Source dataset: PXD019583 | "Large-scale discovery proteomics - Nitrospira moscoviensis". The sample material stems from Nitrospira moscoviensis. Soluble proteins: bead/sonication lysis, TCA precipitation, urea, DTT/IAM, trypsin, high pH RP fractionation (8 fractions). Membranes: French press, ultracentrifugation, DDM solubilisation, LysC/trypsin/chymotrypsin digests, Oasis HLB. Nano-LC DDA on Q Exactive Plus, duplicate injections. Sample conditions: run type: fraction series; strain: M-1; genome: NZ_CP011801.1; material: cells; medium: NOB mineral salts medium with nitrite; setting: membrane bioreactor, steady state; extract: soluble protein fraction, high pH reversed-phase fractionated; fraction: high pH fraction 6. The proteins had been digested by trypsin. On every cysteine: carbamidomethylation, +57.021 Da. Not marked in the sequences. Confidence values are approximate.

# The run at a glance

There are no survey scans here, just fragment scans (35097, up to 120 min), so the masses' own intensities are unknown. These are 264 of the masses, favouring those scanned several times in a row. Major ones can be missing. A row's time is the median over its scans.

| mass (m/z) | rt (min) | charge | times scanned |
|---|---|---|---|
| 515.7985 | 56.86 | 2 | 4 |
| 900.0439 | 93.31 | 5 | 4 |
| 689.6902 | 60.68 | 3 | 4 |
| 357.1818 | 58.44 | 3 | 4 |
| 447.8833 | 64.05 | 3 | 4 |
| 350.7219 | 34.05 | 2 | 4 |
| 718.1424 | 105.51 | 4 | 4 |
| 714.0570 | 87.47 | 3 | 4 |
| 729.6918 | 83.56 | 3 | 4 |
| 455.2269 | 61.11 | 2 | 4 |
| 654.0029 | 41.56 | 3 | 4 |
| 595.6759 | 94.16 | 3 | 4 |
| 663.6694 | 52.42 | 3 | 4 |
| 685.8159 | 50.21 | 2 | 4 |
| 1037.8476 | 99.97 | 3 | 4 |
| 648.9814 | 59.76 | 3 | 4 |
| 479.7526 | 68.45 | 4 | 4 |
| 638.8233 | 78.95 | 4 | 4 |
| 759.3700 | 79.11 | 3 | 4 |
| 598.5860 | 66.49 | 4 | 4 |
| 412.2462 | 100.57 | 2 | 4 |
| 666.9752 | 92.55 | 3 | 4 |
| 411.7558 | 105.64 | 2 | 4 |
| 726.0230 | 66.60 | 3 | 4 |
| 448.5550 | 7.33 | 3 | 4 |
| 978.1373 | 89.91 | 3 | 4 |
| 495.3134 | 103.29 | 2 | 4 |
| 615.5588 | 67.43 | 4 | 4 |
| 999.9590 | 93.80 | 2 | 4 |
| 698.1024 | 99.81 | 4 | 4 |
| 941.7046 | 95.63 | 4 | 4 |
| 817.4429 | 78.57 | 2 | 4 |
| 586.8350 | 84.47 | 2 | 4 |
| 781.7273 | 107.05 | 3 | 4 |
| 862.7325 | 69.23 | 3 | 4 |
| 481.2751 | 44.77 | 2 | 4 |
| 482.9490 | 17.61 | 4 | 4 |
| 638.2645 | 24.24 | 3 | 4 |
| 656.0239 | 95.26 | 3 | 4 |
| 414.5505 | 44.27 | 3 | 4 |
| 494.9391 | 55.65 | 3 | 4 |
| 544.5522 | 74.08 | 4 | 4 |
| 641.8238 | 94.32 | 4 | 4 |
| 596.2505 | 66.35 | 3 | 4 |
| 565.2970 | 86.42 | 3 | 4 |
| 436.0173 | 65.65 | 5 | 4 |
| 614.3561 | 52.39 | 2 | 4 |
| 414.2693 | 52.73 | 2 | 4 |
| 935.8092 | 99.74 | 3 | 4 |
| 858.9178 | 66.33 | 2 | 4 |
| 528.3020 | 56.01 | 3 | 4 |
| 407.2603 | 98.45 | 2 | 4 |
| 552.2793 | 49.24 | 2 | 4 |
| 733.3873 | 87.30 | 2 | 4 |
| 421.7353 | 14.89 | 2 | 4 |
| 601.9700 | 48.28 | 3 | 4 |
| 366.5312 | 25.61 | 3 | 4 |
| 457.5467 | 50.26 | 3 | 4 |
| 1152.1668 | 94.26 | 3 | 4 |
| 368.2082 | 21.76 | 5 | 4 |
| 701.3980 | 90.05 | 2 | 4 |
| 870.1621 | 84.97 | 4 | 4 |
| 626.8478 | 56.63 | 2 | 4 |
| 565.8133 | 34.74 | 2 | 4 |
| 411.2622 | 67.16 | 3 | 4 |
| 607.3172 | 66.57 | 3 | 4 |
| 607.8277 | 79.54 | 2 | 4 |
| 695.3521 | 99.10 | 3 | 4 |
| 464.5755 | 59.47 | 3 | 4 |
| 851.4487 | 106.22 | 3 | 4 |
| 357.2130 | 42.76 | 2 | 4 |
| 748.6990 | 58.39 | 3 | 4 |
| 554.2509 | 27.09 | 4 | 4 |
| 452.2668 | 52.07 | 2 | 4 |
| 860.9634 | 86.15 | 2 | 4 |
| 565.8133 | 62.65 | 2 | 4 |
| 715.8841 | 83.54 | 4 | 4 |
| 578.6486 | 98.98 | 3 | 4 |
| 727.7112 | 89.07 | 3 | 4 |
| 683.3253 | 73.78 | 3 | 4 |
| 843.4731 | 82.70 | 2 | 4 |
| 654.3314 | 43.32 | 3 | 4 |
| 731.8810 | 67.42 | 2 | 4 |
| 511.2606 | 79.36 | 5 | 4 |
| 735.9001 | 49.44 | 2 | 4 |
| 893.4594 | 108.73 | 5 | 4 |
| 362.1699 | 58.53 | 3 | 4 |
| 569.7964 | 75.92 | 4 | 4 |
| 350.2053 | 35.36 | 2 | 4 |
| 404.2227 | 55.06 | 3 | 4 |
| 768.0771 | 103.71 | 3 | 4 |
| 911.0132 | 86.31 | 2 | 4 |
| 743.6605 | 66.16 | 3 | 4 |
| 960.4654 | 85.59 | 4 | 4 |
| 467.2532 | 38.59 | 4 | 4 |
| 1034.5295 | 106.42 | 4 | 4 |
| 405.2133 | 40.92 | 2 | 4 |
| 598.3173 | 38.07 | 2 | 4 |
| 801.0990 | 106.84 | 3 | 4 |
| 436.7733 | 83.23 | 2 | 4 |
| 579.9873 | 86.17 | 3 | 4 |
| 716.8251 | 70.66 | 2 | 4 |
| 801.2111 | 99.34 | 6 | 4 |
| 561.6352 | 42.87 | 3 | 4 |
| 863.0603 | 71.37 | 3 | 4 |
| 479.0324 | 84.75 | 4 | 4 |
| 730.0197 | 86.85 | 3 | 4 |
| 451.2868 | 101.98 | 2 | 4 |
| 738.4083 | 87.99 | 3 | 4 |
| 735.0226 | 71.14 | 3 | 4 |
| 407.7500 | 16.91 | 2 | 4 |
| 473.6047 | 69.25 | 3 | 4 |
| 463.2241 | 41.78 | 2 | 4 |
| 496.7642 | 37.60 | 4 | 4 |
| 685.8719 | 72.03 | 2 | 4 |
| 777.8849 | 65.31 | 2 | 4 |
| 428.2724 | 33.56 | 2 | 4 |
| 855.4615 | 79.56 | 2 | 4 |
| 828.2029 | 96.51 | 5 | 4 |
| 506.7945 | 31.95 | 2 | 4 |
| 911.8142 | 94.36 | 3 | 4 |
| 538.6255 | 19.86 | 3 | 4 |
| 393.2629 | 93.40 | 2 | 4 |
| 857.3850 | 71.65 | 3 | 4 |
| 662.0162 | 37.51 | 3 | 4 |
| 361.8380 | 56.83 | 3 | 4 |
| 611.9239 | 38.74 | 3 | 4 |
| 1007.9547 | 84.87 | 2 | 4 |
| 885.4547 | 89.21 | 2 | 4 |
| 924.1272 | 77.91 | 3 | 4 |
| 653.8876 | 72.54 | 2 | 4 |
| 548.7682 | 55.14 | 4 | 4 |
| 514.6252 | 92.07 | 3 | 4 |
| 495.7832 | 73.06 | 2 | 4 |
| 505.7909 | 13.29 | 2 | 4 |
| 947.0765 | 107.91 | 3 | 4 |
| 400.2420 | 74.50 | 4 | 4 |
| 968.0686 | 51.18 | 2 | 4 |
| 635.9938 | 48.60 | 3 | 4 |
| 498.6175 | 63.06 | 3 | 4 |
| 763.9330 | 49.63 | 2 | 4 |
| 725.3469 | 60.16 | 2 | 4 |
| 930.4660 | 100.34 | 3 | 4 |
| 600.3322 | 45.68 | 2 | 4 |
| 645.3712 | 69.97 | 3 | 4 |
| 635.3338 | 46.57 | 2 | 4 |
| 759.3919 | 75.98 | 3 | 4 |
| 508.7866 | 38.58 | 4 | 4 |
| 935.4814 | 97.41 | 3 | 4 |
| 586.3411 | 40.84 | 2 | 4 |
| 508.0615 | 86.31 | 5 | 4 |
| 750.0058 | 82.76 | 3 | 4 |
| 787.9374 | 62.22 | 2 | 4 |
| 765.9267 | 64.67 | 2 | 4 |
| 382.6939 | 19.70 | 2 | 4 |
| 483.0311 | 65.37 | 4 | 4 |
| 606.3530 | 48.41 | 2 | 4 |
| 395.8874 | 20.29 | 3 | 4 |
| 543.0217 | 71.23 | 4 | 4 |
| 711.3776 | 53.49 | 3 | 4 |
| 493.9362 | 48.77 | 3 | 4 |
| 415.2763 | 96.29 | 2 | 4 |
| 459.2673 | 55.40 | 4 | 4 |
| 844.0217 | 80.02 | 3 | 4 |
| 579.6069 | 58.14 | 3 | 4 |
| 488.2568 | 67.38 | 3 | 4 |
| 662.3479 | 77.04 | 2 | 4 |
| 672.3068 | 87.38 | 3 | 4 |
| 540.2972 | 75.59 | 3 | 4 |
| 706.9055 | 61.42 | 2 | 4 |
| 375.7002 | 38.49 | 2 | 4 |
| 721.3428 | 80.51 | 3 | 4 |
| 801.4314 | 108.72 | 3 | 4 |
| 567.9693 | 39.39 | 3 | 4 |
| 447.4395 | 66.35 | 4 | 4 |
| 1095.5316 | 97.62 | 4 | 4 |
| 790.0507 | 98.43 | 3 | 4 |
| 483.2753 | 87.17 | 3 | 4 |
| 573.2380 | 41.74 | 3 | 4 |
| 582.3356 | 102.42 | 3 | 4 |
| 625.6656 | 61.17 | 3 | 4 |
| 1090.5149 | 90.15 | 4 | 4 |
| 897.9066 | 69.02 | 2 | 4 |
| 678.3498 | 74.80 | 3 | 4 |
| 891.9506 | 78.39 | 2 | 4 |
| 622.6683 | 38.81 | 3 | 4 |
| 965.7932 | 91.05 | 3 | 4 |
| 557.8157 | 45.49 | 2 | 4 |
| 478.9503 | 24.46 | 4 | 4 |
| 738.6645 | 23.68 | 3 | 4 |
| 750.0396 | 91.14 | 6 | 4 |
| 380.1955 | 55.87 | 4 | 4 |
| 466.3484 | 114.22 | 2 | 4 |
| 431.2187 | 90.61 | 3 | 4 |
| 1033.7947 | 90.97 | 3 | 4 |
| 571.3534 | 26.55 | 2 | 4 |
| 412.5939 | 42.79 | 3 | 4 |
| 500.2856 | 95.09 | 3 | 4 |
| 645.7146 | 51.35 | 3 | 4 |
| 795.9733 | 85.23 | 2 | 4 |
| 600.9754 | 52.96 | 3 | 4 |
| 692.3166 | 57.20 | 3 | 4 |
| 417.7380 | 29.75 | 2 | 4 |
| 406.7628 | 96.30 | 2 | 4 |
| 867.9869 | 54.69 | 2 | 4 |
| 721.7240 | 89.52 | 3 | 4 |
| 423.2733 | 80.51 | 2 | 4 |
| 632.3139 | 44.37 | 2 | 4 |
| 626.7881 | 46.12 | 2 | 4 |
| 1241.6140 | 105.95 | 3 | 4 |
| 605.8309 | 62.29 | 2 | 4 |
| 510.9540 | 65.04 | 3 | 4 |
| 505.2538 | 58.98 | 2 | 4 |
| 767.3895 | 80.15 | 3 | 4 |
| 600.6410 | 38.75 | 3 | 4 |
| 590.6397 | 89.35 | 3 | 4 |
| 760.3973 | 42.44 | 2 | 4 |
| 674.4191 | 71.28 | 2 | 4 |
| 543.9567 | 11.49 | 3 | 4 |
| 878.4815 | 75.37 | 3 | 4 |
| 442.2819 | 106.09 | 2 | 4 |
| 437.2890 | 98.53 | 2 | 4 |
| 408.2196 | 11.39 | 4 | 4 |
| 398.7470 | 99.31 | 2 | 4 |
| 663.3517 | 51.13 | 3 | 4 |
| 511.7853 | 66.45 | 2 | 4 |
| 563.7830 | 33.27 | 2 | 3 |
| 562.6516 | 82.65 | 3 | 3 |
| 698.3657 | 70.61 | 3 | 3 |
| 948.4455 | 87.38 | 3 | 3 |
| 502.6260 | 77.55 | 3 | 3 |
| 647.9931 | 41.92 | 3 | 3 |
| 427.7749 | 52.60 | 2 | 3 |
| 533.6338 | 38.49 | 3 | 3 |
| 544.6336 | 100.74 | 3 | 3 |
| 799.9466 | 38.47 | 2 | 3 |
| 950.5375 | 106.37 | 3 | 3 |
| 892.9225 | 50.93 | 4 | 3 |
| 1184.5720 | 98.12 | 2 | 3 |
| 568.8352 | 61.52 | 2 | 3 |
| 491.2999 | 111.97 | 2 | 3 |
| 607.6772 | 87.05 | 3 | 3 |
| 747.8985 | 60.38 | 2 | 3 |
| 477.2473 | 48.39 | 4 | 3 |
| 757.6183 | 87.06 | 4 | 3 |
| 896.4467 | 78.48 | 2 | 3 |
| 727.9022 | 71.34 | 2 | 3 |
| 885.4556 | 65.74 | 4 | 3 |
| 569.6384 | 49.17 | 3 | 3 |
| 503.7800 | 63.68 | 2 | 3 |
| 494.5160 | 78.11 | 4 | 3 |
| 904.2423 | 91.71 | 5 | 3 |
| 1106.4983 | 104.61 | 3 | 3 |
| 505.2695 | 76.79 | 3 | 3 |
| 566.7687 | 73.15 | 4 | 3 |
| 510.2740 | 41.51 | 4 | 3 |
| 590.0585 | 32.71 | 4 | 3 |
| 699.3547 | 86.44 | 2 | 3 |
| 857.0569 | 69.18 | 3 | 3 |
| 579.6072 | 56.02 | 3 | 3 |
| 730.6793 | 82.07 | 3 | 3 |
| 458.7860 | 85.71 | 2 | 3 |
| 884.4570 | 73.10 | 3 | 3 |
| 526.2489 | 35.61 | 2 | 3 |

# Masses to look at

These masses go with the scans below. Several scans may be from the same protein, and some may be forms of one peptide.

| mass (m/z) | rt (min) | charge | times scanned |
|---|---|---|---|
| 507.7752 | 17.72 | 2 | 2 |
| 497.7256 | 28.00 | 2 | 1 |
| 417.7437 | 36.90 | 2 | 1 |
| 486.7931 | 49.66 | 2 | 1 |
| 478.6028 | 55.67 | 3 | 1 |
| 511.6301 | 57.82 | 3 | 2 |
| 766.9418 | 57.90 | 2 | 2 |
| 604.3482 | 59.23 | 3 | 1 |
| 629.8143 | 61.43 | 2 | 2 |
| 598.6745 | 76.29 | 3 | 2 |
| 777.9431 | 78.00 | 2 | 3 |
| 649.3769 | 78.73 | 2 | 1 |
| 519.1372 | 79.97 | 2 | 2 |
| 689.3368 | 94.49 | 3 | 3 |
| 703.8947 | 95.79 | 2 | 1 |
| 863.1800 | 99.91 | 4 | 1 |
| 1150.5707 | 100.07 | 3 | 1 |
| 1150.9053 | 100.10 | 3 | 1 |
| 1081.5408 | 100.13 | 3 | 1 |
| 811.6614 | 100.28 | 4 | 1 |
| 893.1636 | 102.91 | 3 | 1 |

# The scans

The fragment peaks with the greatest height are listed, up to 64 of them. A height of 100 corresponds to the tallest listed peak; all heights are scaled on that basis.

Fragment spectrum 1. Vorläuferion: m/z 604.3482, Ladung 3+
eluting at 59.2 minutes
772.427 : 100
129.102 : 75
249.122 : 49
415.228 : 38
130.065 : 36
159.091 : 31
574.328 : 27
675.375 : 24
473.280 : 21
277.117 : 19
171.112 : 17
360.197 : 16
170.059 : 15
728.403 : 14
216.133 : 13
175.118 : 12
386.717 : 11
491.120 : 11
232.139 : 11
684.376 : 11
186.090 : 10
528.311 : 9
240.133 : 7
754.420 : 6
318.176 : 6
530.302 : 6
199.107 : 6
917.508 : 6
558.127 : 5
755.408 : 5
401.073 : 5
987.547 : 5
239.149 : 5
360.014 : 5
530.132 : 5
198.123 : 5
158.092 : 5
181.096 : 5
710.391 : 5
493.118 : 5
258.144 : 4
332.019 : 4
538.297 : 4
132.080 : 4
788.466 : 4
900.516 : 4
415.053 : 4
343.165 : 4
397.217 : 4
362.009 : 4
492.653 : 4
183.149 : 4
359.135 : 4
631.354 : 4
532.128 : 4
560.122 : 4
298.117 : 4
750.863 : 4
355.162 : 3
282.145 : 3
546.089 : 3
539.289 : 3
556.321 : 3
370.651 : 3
Peptide candidates:
- QKDLAPLKEFILPGGGK, 90%
What each peak is: 129.102 (y1-H2O), 239.149 (b2-H2O), 240.133 (b2-NH3), 318.176 (y4), 355.162 (b3-NH3), 415.228 (y5), 528.311 (y6), 538.297 (b5-H2O), 539.289 (b5-NH3), 788.466 (y8), 917.508 (y9)

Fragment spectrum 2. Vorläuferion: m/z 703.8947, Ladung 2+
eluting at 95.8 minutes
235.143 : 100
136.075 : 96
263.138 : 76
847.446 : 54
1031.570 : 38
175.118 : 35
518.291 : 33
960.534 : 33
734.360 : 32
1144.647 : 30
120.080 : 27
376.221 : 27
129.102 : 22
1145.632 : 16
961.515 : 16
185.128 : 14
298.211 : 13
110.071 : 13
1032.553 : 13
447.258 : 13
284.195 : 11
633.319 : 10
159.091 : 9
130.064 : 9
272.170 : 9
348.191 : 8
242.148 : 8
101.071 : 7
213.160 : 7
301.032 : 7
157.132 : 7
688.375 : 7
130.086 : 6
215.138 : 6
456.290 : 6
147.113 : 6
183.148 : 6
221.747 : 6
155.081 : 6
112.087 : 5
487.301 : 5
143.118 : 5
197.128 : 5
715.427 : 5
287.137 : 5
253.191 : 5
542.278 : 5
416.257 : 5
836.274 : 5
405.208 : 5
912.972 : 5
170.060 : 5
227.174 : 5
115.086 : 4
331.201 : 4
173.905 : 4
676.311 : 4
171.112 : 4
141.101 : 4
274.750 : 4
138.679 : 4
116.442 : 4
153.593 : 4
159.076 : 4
Peptide candidates:
- YVLAILTDLTER, 99%
What each peak is: 112.087 (imm. R-NH3), 136.075 (imm. Y), 157.132 (int LA-CO), 175.118 (y1), 185.128 (int LA), 197.128 (int LT-H2O), 213.160 (int VL), 215.138 (int LT), 227.174 (int IL), 235.143 (a2), 263.138 (b2), 284.195 (int VLA), 287.137 (y2-NH3), 298.211 (int LAI), 376.221 (b3), 405.208 (y3), 447.258 (b4), 518.291 (y4), 633.319 (y5), 734.360 (y6), 847.446 (y7), 960.534 (y8), 1031.570 (y9), 1144.647 (y10)

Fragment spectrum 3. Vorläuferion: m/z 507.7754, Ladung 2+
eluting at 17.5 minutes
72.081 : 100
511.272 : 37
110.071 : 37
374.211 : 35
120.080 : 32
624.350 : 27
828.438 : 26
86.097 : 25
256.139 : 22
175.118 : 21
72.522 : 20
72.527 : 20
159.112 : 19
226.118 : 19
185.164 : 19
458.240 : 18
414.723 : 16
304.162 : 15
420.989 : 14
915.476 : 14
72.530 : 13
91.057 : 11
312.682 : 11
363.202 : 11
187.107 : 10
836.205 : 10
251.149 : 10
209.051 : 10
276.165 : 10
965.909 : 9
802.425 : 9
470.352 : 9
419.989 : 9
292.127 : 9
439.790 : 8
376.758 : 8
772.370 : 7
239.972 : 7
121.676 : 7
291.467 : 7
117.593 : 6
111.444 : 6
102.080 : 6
Peptide candidates:
- VSGFLHQAR, 99%
What each peak is: 72.081 (imm. V), 86.097 (imm. L/I), 110.071 (imm. H), 120.080 (imm. F), 159.112 (a2), 175.118 (y1), 187.107 (b2), 226.118 (b3-H2O), 251.149 (int LH), 256.139 (y4^2), 292.127 (int SGF), 304.162 (y5-NH3^2), 312.682 (y5^2), 374.211 (y3), 414.723 (y7^2), 458.240 (y8^2), 511.272 (y4), 624.350 (y5), 828.438 (y7), 915.476 (y8)

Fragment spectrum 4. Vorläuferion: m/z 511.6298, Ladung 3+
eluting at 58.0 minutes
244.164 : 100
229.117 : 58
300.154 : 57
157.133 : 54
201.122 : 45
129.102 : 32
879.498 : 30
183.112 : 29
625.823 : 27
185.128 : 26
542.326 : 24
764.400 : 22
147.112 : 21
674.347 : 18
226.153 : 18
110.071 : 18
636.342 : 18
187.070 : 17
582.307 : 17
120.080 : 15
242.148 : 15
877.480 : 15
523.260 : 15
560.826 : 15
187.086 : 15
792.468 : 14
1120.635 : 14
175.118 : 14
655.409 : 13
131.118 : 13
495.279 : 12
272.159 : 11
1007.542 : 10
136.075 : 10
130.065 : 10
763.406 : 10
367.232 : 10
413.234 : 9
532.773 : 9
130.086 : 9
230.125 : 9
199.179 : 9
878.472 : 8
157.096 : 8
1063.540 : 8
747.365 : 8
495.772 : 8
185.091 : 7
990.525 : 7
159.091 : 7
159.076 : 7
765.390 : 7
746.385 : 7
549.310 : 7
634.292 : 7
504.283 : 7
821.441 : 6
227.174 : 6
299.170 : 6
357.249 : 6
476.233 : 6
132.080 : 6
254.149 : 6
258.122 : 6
Peptide candidates:
- IDAILQSHLGQLPK, 99%
What each peak is: 110.071 (imm. H), 129.102 (y1-H2O), 130.086 (y1-NH3), 147.112 (y1), 157.133 (int AI-CO), 159.076 (int DA-CO), 185.128 (int AI), 187.070 (int DA), 199.179 (int IL-CO), 201.122 (a2), 226.153 (y2-H2O), 227.174 (int IL), 229.117 (b2), 242.148 (int LQ), 244.164 (y2), 272.159 (a3), 299.170 (int LGQ), 300.154 (b3), 357.249 (y3), 413.234 (b4), 495.279 (y9-H2O^2), 495.772 (y9-NH3^2), 504.283 (y9^2), 542.326 (y5), 560.826 (y10^2), 655.409 (y6), 792.468 (y7), 878.472 (b8), 879.498 (y8), 990.525 (y9-NH3), 1120.635 (y10)

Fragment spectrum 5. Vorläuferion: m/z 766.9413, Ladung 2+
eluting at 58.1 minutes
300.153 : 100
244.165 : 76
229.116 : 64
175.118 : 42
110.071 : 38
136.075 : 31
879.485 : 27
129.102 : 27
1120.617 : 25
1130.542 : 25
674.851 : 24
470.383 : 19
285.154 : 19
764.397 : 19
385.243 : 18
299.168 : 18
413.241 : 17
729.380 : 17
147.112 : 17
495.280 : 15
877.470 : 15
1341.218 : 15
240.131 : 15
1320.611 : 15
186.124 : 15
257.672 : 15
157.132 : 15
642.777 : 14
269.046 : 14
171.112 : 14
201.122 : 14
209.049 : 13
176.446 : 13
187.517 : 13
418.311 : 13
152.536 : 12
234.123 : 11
The same neutral mass as scan 4, at another charge and at about the same time. The peaks in common include that scan's b2, b3, b4, y1, y2 and y8.
Peptide candidates:
- IDAILQSHLGQLPK, 90%
What each peak is: 110.071 (imm. H), 129.102 (y1-H2O), 147.112 (y1), 201.122 (a2), 229.116 (b2), 244.165 (y2), 299.168 (int LGQ), 300.153 (b3), 385.243 (a4), 413.241 (b4), 495.280 (y9-H2O^2), 879.485 (y8)

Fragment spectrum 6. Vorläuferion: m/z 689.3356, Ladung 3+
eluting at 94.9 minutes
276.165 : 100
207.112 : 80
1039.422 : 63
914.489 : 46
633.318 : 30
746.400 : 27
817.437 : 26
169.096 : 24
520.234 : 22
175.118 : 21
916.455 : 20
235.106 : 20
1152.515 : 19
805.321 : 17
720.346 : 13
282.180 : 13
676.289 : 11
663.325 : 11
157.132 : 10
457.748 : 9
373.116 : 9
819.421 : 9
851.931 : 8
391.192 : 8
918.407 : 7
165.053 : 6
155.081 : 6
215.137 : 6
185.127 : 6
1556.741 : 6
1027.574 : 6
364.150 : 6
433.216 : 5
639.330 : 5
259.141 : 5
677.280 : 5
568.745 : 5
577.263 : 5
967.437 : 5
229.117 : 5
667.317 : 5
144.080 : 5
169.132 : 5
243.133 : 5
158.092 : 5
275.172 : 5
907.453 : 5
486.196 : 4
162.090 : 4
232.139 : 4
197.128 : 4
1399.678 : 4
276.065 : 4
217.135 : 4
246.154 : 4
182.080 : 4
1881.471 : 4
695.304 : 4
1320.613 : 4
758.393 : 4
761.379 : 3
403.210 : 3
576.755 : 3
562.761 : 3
Peptide candidates:
- SFEFRPCDLPALLEDTR, 99%
What each peak is: 157.132 (int AL-CO), 158.092 (y1-NH3), 169.096 (int PA), 175.118 (y1), 185.127 (int AL), 207.112 (a2), 215.137 (int LE-CO), 229.117 (int DL), 235.106 (b2), 243.133 (int LE), 259.141 (y2-NH3), 276.065 (int CD), 276.165 (y2), 282.180 (int LPA), 364.150 (b3), 373.116 (int PCD), 391.192 (y3), 433.216 (int EFR), 457.748 (y8^2), 486.196 (int PCDL), 520.234 (y4), 576.755 (b9^2), 633.318 (y5), 639.330 (int PALLED), 667.317 (b5), 746.400 (y6), 817.437 (y7), 851.931 (y14^2), 907.453 (y15-H2O^2), 914.489 (y8), 916.455 (y15^2), 1027.574 (y9), 1039.422 (b8), 1152.515 (b9), 1320.613 (b11), 1399.678 (y12)

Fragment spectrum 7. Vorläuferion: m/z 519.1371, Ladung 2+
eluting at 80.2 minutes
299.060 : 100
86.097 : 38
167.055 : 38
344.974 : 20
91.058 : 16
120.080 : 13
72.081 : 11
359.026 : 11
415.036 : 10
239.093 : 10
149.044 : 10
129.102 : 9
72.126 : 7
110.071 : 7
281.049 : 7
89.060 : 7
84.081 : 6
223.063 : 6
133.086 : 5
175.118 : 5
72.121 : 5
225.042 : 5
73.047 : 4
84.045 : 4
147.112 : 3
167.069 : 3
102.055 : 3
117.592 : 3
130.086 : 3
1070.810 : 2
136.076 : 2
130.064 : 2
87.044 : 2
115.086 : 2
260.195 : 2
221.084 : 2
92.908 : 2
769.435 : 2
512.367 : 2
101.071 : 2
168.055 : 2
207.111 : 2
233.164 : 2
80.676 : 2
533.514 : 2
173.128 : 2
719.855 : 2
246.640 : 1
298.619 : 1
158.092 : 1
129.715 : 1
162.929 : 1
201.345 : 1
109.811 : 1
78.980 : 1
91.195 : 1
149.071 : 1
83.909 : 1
Peptide candidates: unknown

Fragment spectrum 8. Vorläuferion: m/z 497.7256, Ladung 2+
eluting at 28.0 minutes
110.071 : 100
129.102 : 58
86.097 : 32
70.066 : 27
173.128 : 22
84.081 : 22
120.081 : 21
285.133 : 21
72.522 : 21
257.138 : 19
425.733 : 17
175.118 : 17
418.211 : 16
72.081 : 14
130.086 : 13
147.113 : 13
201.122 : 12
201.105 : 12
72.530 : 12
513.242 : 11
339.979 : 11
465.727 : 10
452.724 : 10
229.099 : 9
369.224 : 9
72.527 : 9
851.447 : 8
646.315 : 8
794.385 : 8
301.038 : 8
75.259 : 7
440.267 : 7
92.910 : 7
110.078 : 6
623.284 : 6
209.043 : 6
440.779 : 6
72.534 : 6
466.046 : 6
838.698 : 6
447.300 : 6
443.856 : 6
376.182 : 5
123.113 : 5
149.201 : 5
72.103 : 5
Peptide candidates:
- HFLDM(+15.99)GMK, 55%
- HFLDMGM(+15.99)K, 35%
The doubt is over which residue is modified.
What each peak is under the best match: 84.081 (imm. K-NH3), 86.097 (imm. L/I), 110.071 (imm. H), 120.081 (imm. F), 129.102 (y1-H2O), 130.086 (y1-NH3), 147.113 (y1), 257.138 (a2), 285.133 (b2), 418.211 (y4-CH4SO), 465.727 (precursor-CH4SO^2), 513.242 (b4)

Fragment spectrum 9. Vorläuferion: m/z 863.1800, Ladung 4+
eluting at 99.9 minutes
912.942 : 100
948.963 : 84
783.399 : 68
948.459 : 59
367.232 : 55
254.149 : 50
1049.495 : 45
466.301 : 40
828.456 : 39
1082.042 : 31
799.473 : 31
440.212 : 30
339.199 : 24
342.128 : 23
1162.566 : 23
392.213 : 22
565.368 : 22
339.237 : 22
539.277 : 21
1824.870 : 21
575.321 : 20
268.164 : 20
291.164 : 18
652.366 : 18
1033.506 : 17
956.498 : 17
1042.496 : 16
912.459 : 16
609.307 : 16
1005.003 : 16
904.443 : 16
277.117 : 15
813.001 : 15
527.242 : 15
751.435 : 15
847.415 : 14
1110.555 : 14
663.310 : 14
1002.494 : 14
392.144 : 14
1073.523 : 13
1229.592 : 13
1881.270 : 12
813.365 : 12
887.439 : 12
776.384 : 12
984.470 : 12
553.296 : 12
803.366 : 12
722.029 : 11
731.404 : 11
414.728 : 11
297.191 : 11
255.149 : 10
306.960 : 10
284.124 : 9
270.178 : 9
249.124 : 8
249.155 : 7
Peptide candidates:
- GEPGVIVVFEDSGPGIAPEDLAHIHEPFFTSGK selected as M+1, 99%
What each peak is: 249.124 (int FT), 254.149 (int PGV), 268.164 (int PGI), 270.178 (int GVI), 277.117 (int FE), 284.124 (b3), 291.164 (y3), 339.199 (int PGIA), 342.128 (int PED), 367.232 (int PGVI), 392.144 (int FED), 392.213 (y4), 440.212 (b5), 466.301 (int PGVIV), 539.277 (y5), 553.296 (b6), 565.368 (int PGVIVV), 652.366 (b7), 663.310 (int PEDLAH), 751.435 (b8), 783.399 (y7), 904.443 (y16-NH3^2), 912.459 (y8), 912.942 (y16^2), 948.459 (y17^2), 948.963 (y17^2 isotope), 1005.003 (y18^2), 1033.506 (y19^2), 1049.495 (y9), 1073.523 (y20-NH3^2), 1082.042 (y20^2), 1110.555 (y21^2), 1162.566 (y10), 1229.592 (b12), 1824.870 (y16)

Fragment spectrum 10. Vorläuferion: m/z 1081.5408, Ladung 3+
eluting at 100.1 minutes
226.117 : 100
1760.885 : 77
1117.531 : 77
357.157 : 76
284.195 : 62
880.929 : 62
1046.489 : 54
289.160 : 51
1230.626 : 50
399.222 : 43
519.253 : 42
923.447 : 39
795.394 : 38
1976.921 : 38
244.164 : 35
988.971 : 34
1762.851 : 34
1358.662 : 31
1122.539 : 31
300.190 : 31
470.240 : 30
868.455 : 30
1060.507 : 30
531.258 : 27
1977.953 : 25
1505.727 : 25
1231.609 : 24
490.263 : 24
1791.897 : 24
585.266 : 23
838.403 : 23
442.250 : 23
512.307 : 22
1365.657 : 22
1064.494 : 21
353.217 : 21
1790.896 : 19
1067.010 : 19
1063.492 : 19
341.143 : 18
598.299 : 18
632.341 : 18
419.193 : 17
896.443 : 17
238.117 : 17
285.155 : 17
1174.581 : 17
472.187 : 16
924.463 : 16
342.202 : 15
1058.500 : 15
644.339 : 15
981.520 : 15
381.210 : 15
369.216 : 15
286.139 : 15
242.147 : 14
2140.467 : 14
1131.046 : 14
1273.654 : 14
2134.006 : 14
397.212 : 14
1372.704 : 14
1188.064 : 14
Peptide candidates:
- LGLLDPQMIQGVSEPSAFQIGHQYLTENR selected as M+1, 95%
What each peak is: 226.117 (int PQ), 242.147 (int IQ), 284.195 (b3), 285.155 (int QGV), 289.160 (y2), 341.143 (int DPQ), 342.202 (int LLD), 357.157 (int PQM), 399.222 (int GLLD), 470.240 (int PQMI), 512.307 (b5), 519.253 (y4), 598.299 (int PQMIQ), 632.341 (y5), 644.339 (int PSAFQI), 795.394 (y6), 868.455 (b8), 880.929 (y15^2), 923.447 (y7), 981.520 (b9), 988.971 (y17^2), 1058.500 (y19-NH3^2), 1060.507 (y8), 1067.010 (y19^2), 1117.531 (y9), 1122.539 (y20-NH3^2), 1131.046 (y20^2), 1230.626 (y10), 1358.662 (y11), 1365.657 (y24^2), 1505.727 (y12), 1760.885 (y15), 1976.921 (y17)

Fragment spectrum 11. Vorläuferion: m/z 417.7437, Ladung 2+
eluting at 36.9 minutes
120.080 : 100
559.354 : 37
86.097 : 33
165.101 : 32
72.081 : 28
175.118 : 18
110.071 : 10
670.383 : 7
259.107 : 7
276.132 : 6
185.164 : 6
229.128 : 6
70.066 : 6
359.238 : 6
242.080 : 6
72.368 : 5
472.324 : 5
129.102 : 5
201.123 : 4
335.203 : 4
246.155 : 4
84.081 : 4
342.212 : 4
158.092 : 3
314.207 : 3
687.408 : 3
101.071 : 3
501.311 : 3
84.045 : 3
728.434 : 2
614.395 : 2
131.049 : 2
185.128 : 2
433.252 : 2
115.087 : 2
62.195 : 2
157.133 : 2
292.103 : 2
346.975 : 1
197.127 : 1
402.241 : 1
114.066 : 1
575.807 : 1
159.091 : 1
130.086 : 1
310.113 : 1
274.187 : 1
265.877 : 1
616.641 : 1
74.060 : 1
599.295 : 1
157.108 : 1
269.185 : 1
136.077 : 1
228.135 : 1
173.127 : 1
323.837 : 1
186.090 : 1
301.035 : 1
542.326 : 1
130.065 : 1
Peptide candidates:
- FQSLLAR, 99%
What each peak is: 84.045 (imm. Q-NH3), 86.097 (imm. L/I), 101.071 (imm. Q), 120.080 (imm. F), 157.108 (y1-H2O), 157.133 (int LA-CO), 158.092 (y1-NH3), 173.127 (int SL-CO), 175.118 (y1), 185.128 (int LA), 201.123 (int SL), 229.128 (y2-NH3), 246.155 (y2), 259.107 (b2-NH3), 276.132 (b2), 314.207 (int SLL), 335.203 (y6-H2O^2), 342.212 (y3-NH3), 359.238 (y3), 472.324 (y4), 542.326 (y5-NH3), 559.354 (y5), 670.383 (y6-NH3), 687.408 (y6)

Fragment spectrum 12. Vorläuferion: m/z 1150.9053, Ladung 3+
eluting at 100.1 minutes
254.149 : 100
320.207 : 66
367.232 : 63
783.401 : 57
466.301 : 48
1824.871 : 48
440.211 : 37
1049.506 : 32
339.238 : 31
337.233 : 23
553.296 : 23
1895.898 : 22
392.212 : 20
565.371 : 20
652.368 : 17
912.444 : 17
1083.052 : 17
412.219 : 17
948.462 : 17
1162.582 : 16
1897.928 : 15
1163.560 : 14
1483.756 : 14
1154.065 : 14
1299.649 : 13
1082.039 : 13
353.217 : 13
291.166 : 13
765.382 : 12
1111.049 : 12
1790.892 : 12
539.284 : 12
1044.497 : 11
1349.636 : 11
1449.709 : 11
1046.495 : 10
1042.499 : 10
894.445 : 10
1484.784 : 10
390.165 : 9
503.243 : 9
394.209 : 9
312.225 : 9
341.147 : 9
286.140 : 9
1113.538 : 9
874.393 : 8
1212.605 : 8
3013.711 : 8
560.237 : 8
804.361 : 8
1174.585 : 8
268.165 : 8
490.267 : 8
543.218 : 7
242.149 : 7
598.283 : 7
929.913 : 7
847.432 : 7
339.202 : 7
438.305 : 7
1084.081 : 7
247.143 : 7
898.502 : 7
Peptide candidates:
- GEPGVIVVFEDSGPGIAPEDLAHIHEPFFTSGK selected as M+2, 99%
What each peak is: 242.149 (int GIA), 254.149 (int PGV), 268.165 (int PGI), 291.166 (y3), 312.225 (int VIV), 339.202 (int PGIA), 341.147 (b4), 367.232 (int PGVI), 392.212 (y4), 412.219 (a5), 440.211 (b5), 466.301 (int PGVIV), 539.284 (y5), 553.296 (b6), 565.371 (int PGVIVV), 652.368 (b7), 765.382 (y7-H2O), 783.401 (y7), 894.445 (y8-H2O), 898.502 (b9), 912.444 (y8), 948.462 (y17^2), 1049.506 (y9), 1082.039 (y20^2), 1154.065 (y22^2), 1162.582 (y10), 1299.649 (y11), 1349.636 (y25^2), 1483.756 (y13), 1824.871 (y16), 1895.898 (y17)

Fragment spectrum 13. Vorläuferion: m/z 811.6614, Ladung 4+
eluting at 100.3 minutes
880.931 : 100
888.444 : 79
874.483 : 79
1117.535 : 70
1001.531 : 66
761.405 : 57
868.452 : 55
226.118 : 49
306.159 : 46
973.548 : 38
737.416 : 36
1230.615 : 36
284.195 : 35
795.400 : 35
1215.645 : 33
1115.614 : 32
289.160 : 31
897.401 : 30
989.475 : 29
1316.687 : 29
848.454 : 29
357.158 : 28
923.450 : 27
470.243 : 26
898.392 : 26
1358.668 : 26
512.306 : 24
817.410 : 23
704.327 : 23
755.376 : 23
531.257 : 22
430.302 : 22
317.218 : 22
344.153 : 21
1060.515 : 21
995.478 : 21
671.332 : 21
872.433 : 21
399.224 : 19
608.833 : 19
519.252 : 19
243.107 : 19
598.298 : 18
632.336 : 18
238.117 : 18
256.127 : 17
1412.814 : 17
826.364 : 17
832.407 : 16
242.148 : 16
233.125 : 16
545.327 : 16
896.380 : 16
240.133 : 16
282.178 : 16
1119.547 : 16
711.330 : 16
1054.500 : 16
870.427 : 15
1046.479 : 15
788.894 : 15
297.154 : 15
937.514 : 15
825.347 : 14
Peptide candidates:
- LGLLDPQMIQGVSEPSAFQIGHQYLTENR selected as M+2, 98%
What each peak is: 238.117 (int PSA-H2O), 256.127 (int PSA), 284.195 (b3), 289.160 (y2), 357.158 (int PQM), 399.224 (int GLLD), 470.243 (int PQMI), 512.306 (b5), 519.252 (y4), 531.257 (int PSAFQ), 598.298 (int PQMIQ), 632.336 (y5), 671.332 (y11-NH3^2), 737.416 (b7), 788.894 (y13^2), 795.400 (y6), 832.407 (y14^2), 868.452 (b8), 872.433 (y15-NH3^2), 880.931 (y15^2), 923.450 (y7), 1060.515 (y8), 1117.535 (y9), 1230.615 (y10), 1358.668 (y11)

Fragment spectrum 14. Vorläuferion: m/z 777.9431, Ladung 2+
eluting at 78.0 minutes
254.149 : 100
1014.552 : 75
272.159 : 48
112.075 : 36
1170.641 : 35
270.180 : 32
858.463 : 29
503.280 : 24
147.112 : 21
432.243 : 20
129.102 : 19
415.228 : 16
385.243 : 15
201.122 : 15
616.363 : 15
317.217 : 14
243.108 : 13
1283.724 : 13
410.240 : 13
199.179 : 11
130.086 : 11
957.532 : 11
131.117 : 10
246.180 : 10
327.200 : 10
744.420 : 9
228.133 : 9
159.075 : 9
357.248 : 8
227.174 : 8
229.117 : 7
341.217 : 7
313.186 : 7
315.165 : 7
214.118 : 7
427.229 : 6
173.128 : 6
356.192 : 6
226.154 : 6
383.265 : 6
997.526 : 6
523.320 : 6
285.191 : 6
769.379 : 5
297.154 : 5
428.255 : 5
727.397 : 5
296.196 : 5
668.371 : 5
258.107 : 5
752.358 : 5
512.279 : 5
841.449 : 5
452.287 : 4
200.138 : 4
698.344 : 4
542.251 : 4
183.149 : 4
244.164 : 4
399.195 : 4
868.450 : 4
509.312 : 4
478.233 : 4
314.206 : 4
Peptide candidates:
- DLAPLKEFILPGGGK, 60%
- KDLAKLAEEAITPR, 5%
- none of these, 35%
More than one peptide fits the precursor and some of the fragments.
What each peak is under the best match: 129.102 (y1-H2O), 130.086 (y1-NH3), 147.112 (y1), 201.122 (a2), 229.117 (b2), 272.159 (a3), 415.228 (y5)

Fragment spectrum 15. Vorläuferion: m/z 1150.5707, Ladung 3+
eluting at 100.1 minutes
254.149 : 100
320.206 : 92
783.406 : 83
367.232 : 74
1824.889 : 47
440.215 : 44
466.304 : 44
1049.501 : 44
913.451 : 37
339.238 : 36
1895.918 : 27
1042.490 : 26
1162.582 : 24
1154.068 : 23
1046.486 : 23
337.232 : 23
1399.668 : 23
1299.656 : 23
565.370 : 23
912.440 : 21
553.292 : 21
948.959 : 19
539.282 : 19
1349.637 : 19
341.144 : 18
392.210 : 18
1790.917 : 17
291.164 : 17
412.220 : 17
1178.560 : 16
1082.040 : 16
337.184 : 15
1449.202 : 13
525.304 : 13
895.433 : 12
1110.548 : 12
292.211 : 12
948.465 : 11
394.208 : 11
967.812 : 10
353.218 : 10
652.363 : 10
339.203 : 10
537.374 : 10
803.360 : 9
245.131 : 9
Peptide candidates:
- GEPGVIVVFEDSGPGIAPEDLAHIHEPFFTSGK selected as M+1, 99%
What each peak is: 254.149 (int PGV), 291.164 (y3), 339.203 (int PGIA), 341.144 (b4), 367.232 (int PGVI), 392.210 (y4), 412.220 (a5), 440.215 (b5), 466.304 (int PGVIV), 525.304 (a6), 539.282 (y5), 553.292 (b6), 565.370 (int PGVIVV), 652.363 (b7), 783.406 (y7), 912.440 (y8), 913.451 (y8 isotope), 948.465 (y17^2), 948.959 (y17^2 isotope), 1049.501 (y9), 1082.040 (y20^2), 1110.548 (y21^2), 1154.068 (y22^2), 1162.582 (y10), 1349.637 (y25^2), 1824.889 (y16), 1895.918 (y17)

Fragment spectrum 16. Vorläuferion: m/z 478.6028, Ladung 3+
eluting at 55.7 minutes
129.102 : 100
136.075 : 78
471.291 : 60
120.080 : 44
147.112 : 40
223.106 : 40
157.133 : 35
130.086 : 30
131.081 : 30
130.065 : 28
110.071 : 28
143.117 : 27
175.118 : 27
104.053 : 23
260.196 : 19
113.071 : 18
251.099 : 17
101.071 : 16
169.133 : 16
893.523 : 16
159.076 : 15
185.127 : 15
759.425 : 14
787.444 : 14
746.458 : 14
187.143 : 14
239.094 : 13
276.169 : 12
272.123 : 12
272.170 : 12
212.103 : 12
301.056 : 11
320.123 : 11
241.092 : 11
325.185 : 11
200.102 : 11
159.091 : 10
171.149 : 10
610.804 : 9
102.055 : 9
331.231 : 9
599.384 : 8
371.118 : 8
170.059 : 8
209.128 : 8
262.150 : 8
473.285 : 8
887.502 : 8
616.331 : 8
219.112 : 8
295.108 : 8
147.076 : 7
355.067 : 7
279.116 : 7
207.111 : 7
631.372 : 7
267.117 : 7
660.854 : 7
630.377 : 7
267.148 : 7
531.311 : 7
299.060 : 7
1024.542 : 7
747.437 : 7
Peptide candidates:
- LAQSFKEVAEALK, 99%
What each peak is: 101.071 (imm. Q), 102.055 (imm. E), 120.080 (imm. F), 129.102 (y1-H2O), 130.086 (y1-NH3), 147.112 (y1), 157.133 (a2), 185.127 (b2), 260.196 (y2), 272.123 (int AEA), 331.231 (y3), 531.311 (y5), 616.331 (y11-H2O^2), 630.377 (y6), 660.854 (y12^2), 759.425 (y7), 887.502 (y8)

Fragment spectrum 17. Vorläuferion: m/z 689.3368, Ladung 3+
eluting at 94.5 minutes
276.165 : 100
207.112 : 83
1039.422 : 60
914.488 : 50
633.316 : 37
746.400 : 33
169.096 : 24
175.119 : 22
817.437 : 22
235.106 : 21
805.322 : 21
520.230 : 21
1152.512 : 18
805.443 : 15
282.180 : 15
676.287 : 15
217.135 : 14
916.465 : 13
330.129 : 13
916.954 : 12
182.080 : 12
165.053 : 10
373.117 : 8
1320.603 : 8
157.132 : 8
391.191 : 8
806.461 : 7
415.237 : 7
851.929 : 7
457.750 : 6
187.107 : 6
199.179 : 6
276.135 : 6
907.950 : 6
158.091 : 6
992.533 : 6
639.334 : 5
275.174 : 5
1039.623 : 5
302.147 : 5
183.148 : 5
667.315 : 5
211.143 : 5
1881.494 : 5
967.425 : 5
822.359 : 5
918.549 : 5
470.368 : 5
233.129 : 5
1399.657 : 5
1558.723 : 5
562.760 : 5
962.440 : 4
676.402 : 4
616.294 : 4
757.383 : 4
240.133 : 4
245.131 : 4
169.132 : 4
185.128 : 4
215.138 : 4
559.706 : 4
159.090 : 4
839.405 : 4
Same precursor as scan 6 and at about the same time. Shared peaks include scan 6's y3, y4, y5, y6, y7, y8, y8^2 and y14^2.
Peptide candidates:
- SFEFRPCDLPALLEDTR, 99%
What each peak is: 157.132 (int AL-CO), 158.091 (y1-NH3), 169.096 (int PA), 175.119 (y1), 183.148 (int LP-CO), 185.128 (int AL), 207.112 (a2), 211.143 (int LP), 235.106 (b2), 276.165 (y2), 282.180 (int LPA), 373.117 (int PCD), 391.191 (y3), 457.750 (y8^2), 520.230 (y4), 616.294 (y5-NH3), 633.316 (y5), 639.334 (int PALLED), 667.315 (b5), 746.400 (y6), 817.437 (y7), 851.929 (y14^2), 914.488 (y8), 1039.422 (b8), 1152.512 (b9), 1320.603 (b11)

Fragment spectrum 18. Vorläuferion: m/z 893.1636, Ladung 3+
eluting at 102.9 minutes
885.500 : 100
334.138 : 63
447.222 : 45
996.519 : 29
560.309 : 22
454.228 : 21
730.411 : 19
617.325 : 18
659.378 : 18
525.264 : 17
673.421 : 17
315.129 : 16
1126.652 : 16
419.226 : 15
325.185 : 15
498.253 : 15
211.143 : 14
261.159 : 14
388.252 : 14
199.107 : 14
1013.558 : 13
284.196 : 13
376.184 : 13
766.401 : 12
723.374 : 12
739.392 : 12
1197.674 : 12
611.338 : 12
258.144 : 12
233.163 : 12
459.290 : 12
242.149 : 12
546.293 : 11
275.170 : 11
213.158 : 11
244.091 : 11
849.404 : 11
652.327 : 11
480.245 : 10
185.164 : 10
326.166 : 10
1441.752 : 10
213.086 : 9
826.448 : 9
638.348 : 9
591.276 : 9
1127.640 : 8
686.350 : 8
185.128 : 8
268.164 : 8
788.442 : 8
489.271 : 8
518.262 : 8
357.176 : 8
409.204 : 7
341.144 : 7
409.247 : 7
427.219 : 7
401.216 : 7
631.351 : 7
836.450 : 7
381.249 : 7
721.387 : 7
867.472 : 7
Peptide candidates:
- ADFIIVAVPTPINEALQPDLTALQK, 99%
What each peak is: 185.128 (int AL), 185.164 (int IV-CO), 199.107 (int PT), 211.143 (int PI), 213.086 (int PD), 213.158 (int IV), 233.163 (int FI-CO), 242.149 (int LQ), 244.091 (int NE), 258.144 (y2-NH3), 261.159 (int FI), 268.164 (int AVP), 275.170 (y2), 284.196 (int IVA), 315.129 (int NEA), 325.185 (int PIN), 334.138 (b3), 341.144 (int QPD), 357.176 (int INE), 376.184 (int DFI), 388.252 (y3), 419.226 (a4), 427.219 (int PDLT), 447.222 (b4), 454.228 (int PINE), 459.290 (y4), 489.271 (int DFII), 498.253 (int PDLTA), 525.264 (int PINEA), 560.309 (b5), 611.338 (int PDLTAL), 638.348 (int PINEAL), 652.327 (int PTPINE), 659.378 (b6), 673.421 (y6), 730.411 (b7), 788.442 (y7), 867.472 (y16-H2O^2), 885.500 (y8), 1013.558 (y9), 1126.652 (y10), 1197.674 (y11)

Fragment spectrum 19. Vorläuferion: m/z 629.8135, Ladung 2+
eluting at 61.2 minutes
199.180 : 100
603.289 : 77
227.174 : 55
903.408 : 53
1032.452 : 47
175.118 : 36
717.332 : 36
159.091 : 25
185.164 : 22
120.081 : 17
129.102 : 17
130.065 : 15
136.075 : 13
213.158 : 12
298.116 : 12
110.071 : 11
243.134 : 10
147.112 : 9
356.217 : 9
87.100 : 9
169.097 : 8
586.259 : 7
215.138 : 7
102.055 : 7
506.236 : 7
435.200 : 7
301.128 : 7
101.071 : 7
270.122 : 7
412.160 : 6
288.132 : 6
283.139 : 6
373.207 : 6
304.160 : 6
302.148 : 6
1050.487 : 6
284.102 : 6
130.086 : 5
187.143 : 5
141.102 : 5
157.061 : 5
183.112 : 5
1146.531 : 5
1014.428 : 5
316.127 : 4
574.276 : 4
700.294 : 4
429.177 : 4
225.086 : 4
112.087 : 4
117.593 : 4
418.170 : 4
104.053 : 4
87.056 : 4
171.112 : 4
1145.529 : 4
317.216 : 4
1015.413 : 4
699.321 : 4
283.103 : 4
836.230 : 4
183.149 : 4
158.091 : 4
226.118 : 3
Peptide candidates:
- LLEWNPAMER, 99%
What each peak is: 87.056 (imm. N), 102.055 (imm. E), 104.053 (imm. M), 112.087 (imm. R-NH3), 141.102 (int PA-CO), 158.091 (y1-NH3), 159.091 (imm. W), 169.097 (int PA), 175.118 (y1), 199.180 (a2), 215.138 (int LE-CO), 227.174 (b2), 243.134 (int LE), 283.139 (int NPA), 288.132 (int EW-CO), 298.116 (int EW-H2O), 301.128 (int WN), 302.148 (y5^2), 304.160 (y2), 316.127 (int EW), 356.217 (b3), 418.170 (y3-NH3), 429.177 (int PAME), 435.200 (y3), 506.236 (y4), 586.259 (y5-NH3), 603.289 (y5), 699.321 (y6-H2O), 717.332 (y6), 903.408 (y7), 1032.452 (y8), 1145.529 (y9), 1146.531 (y9 isotope)

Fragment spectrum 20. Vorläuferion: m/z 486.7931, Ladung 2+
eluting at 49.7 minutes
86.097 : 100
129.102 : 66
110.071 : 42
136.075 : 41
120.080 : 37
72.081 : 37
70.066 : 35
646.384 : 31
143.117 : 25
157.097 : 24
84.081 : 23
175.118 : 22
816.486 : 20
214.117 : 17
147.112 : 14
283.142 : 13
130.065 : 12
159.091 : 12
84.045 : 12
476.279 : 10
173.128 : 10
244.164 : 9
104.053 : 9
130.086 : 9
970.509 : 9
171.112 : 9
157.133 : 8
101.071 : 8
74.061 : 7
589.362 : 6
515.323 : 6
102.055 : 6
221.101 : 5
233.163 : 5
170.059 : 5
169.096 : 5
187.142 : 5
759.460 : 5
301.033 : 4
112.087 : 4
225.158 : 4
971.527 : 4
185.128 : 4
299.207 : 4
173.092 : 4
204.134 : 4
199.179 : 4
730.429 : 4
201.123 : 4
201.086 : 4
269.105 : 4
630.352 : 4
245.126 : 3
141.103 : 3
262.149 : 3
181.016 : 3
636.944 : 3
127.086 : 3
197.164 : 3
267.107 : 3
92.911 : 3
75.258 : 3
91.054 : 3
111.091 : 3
Peptide candidates:
- GVGLGLTISR, 99%
What each peak is: 72.081 (imm. V), 74.061 (imm. T), 86.097 (imm. L/I), 112.087 (imm. R-NH3), 129.102 (a2), 143.117 (int GL-CO), 157.097 (b2), 171.112 (int GL), 173.128 (int IS-CO), 175.118 (y1), 201.123 (int IS), 214.117 (b3), 245.126 (y2-NH3), 262.149 (y2), 476.279 (y4), 589.362 (y5), 646.384 (y6), 759.460 (y7), 816.486 (y8)

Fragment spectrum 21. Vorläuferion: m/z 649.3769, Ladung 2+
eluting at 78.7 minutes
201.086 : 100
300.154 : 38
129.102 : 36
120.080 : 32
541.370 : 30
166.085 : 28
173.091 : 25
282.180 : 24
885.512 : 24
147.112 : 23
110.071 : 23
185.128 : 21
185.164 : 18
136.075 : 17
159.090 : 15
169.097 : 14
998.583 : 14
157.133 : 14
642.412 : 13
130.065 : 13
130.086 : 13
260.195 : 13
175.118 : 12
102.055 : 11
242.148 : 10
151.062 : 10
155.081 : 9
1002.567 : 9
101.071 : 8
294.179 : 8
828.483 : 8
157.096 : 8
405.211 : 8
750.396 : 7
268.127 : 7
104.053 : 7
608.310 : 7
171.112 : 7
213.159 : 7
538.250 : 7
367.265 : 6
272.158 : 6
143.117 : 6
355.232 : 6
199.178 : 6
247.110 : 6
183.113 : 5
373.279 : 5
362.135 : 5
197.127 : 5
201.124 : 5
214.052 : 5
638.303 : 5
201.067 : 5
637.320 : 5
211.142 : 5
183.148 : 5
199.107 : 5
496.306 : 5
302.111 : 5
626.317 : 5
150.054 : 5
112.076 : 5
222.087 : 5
Peptide candidates:
- AEVLGWTPAILK, 99%
What each peak is: 102.055 (imm. E), 129.102 (y1-H2O), 130.086 (y1-NH3), 147.112 (y1), 159.090 (imm. W), 173.091 (a2), 201.086 (b2), 260.195 (y2), 272.158 (a3), 282.180 (int PAI), 300.154 (b3), 373.279 (y3), 541.370 (y5), 642.412 (y6), 885.512 (y8)
Another precursor seems to contribute: VM(+15.99)DWLVDEFK (2+), giving 247.110 (b2), 294.179 (y2), 362.135 (b3), 538.250 (y4), 637.320 (y5), 750.396 (y6)

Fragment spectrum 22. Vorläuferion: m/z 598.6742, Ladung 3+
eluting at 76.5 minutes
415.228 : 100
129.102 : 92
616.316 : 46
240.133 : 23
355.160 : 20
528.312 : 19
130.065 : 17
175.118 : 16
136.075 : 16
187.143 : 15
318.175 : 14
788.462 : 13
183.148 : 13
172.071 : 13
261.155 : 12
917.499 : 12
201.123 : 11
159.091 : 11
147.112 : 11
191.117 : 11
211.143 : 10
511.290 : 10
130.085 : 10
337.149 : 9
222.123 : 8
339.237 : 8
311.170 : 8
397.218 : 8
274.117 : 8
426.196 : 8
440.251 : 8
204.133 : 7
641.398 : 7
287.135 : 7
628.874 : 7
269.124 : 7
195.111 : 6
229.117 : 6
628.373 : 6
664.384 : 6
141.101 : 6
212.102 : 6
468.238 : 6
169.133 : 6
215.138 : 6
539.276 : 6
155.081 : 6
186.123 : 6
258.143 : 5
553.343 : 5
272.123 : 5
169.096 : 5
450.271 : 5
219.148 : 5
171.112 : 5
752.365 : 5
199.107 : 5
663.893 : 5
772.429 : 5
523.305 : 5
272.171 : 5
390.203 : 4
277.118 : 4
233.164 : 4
Against scan 1, the neutral mass is about 17.02 Da lighter. Recurring here: scan 1's y4, y5, y6, y8 and y9.
Peptide candidates:
- (-17.03)-QKDLAPLKEFILPGGGK, 99%
What each peak is: 129.102 (y1-H2O), 130.085 (y1-NH3), 147.112 (y1), 172.071 (int GGG), 186.123 (y2-H2O), 204.133 (y2), 212.102 (int PGG), 222.123 (b2-H2O), 240.133 (b2), 261.155 (y3), 269.124 (int PGGG), 318.175 (y4), 337.149 (b3-H2O), 339.237 (int PLK), 355.160 (b3), 390.203 (int EFI), 415.228 (y5), 440.251 (a4), 468.238 (b4), 511.290 (y6-NH3), 523.305 (y10^2), 528.312 (y6), 539.276 (b5), 628.373 (y12^2), 628.874 (y12^2 isotope), 641.398 (y7), 663.893 (y13^2), 788.462 (y8), 917.499 (y9)

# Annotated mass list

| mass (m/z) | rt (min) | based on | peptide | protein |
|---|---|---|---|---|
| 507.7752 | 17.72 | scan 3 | VSGFLHQAR | yvqK |
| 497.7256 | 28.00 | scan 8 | HFLDM(+15.99)GMK (site uncertain) | UDP-glucose/GDP-mannose dehydrogenase family protein (A0A0K2GGL3) |
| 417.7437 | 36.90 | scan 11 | FQSLLAR | histidine kinase (A0A0K2GFP7) |
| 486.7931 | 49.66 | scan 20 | GVGLGLTISR | histidine kinase (A0A0K2GFP7) |
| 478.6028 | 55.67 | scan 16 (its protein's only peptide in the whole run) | LAQSFKEVAEALK | SWIM-type domain-containing protein (A0A0K2G7W1) (rests on one peptide) |
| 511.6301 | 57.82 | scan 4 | IDAILQSHLGQLPK | histidine kinase (A0A0K2GFP7) |
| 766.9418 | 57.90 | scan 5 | IDAILQSHLGQLPK | histidine kinase (A0A0K2GFP7) |
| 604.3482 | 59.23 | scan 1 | QKDLAPLKEFILPGGGK | yvqK |
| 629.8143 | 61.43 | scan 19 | LLEWNPAMER | histidine kinase (A0A0K2GFP7) |
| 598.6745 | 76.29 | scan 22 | (-17.03)-QKDLAPLKEFILPGGGK | yvqK |
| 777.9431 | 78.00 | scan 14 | DLAPLKEFILPGGGK (uncertain) | yvqK, if the peptide is right |
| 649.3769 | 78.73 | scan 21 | AEVLGWTPAILK | histidine kinase (A0A0K2GFP7) |
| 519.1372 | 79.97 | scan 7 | no label | - |
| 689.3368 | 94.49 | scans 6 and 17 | SFEFRPCDLPALLEDTR | histidine kinase (A0A0K2GFP7) |
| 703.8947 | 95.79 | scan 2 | YVLAILTDLTER | histidine kinase (A0A0K2GFP7) |
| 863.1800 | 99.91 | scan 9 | GEPGVIVVFEDSGPGIAPEDLAHIHEPFFTSGK selected as M+1 | histidine kinase (A0A0K2GFP7) |
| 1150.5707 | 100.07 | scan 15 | GEPGVIVVFEDSGPGIAPEDLAHIHEPFFTSGK selected as M+1 | histidine kinase (A0A0K2GFP7) |
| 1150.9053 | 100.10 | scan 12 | GEPGVIVVFEDSGPGIAPEDLAHIHEPFFTSGK selected as M+2 | histidine kinase (A0A0K2GFP7) |
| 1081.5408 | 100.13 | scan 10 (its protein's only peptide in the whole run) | LGLLDPQMIQGVSEPSAFQIGHQYLTENR selected as M+1 | SWIM-type domain-containing protein (A0A0K2G7W1) (rests on one peptide) |
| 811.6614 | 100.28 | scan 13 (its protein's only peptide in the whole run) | LGLLDPQMIQGVSEPSAFQIGHQYLTENR selected as M+2 | SWIM-type domain-containing protein (A0A0K2G7W1) (rests on one peptide) |
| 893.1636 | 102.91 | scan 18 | ADFIIVAVPTPINEALQPDLTALQK | UDP-glucose/GDP-mannose dehydrogenase family protein (A0A0K2GGL3) |

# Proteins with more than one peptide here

- Scans 1, 3 and 22: 2 peptides of Corrinoid adenosyltransferase (yvqK, A0A0K2GBC6). These scans cover residues 112-137 of its 198 residues. Scan 14 may belong here too.
- Scans 2, 4, 5, 6, 9, 11, 12, 15, 17, 19, 20 and 21: 8 peptides of histidine kinase (NITMOv2_3002, A0A0K2GFP7). These scans cover residues 152-158, 339-348, 355-366, 420-431, 496-509, 511-527, 591-623 and 626-635 of its 667 residues.
- Scans 8 and 18: 2 peptides of UDP-glucose/GDP-mannose dehydrogenase family protein (NITMOv2_3370, A0A0K2GGL3). These scans cover residues 76-100 and 389-396 of its 431 residues.
- Scans 10, 13 and 16: 2 peptides of SWIM-type domain-containing protein (NITMOv2_0263, A0A0K2G7W1). These scans cover residues 12-40 and 281-293 of its 302 residues.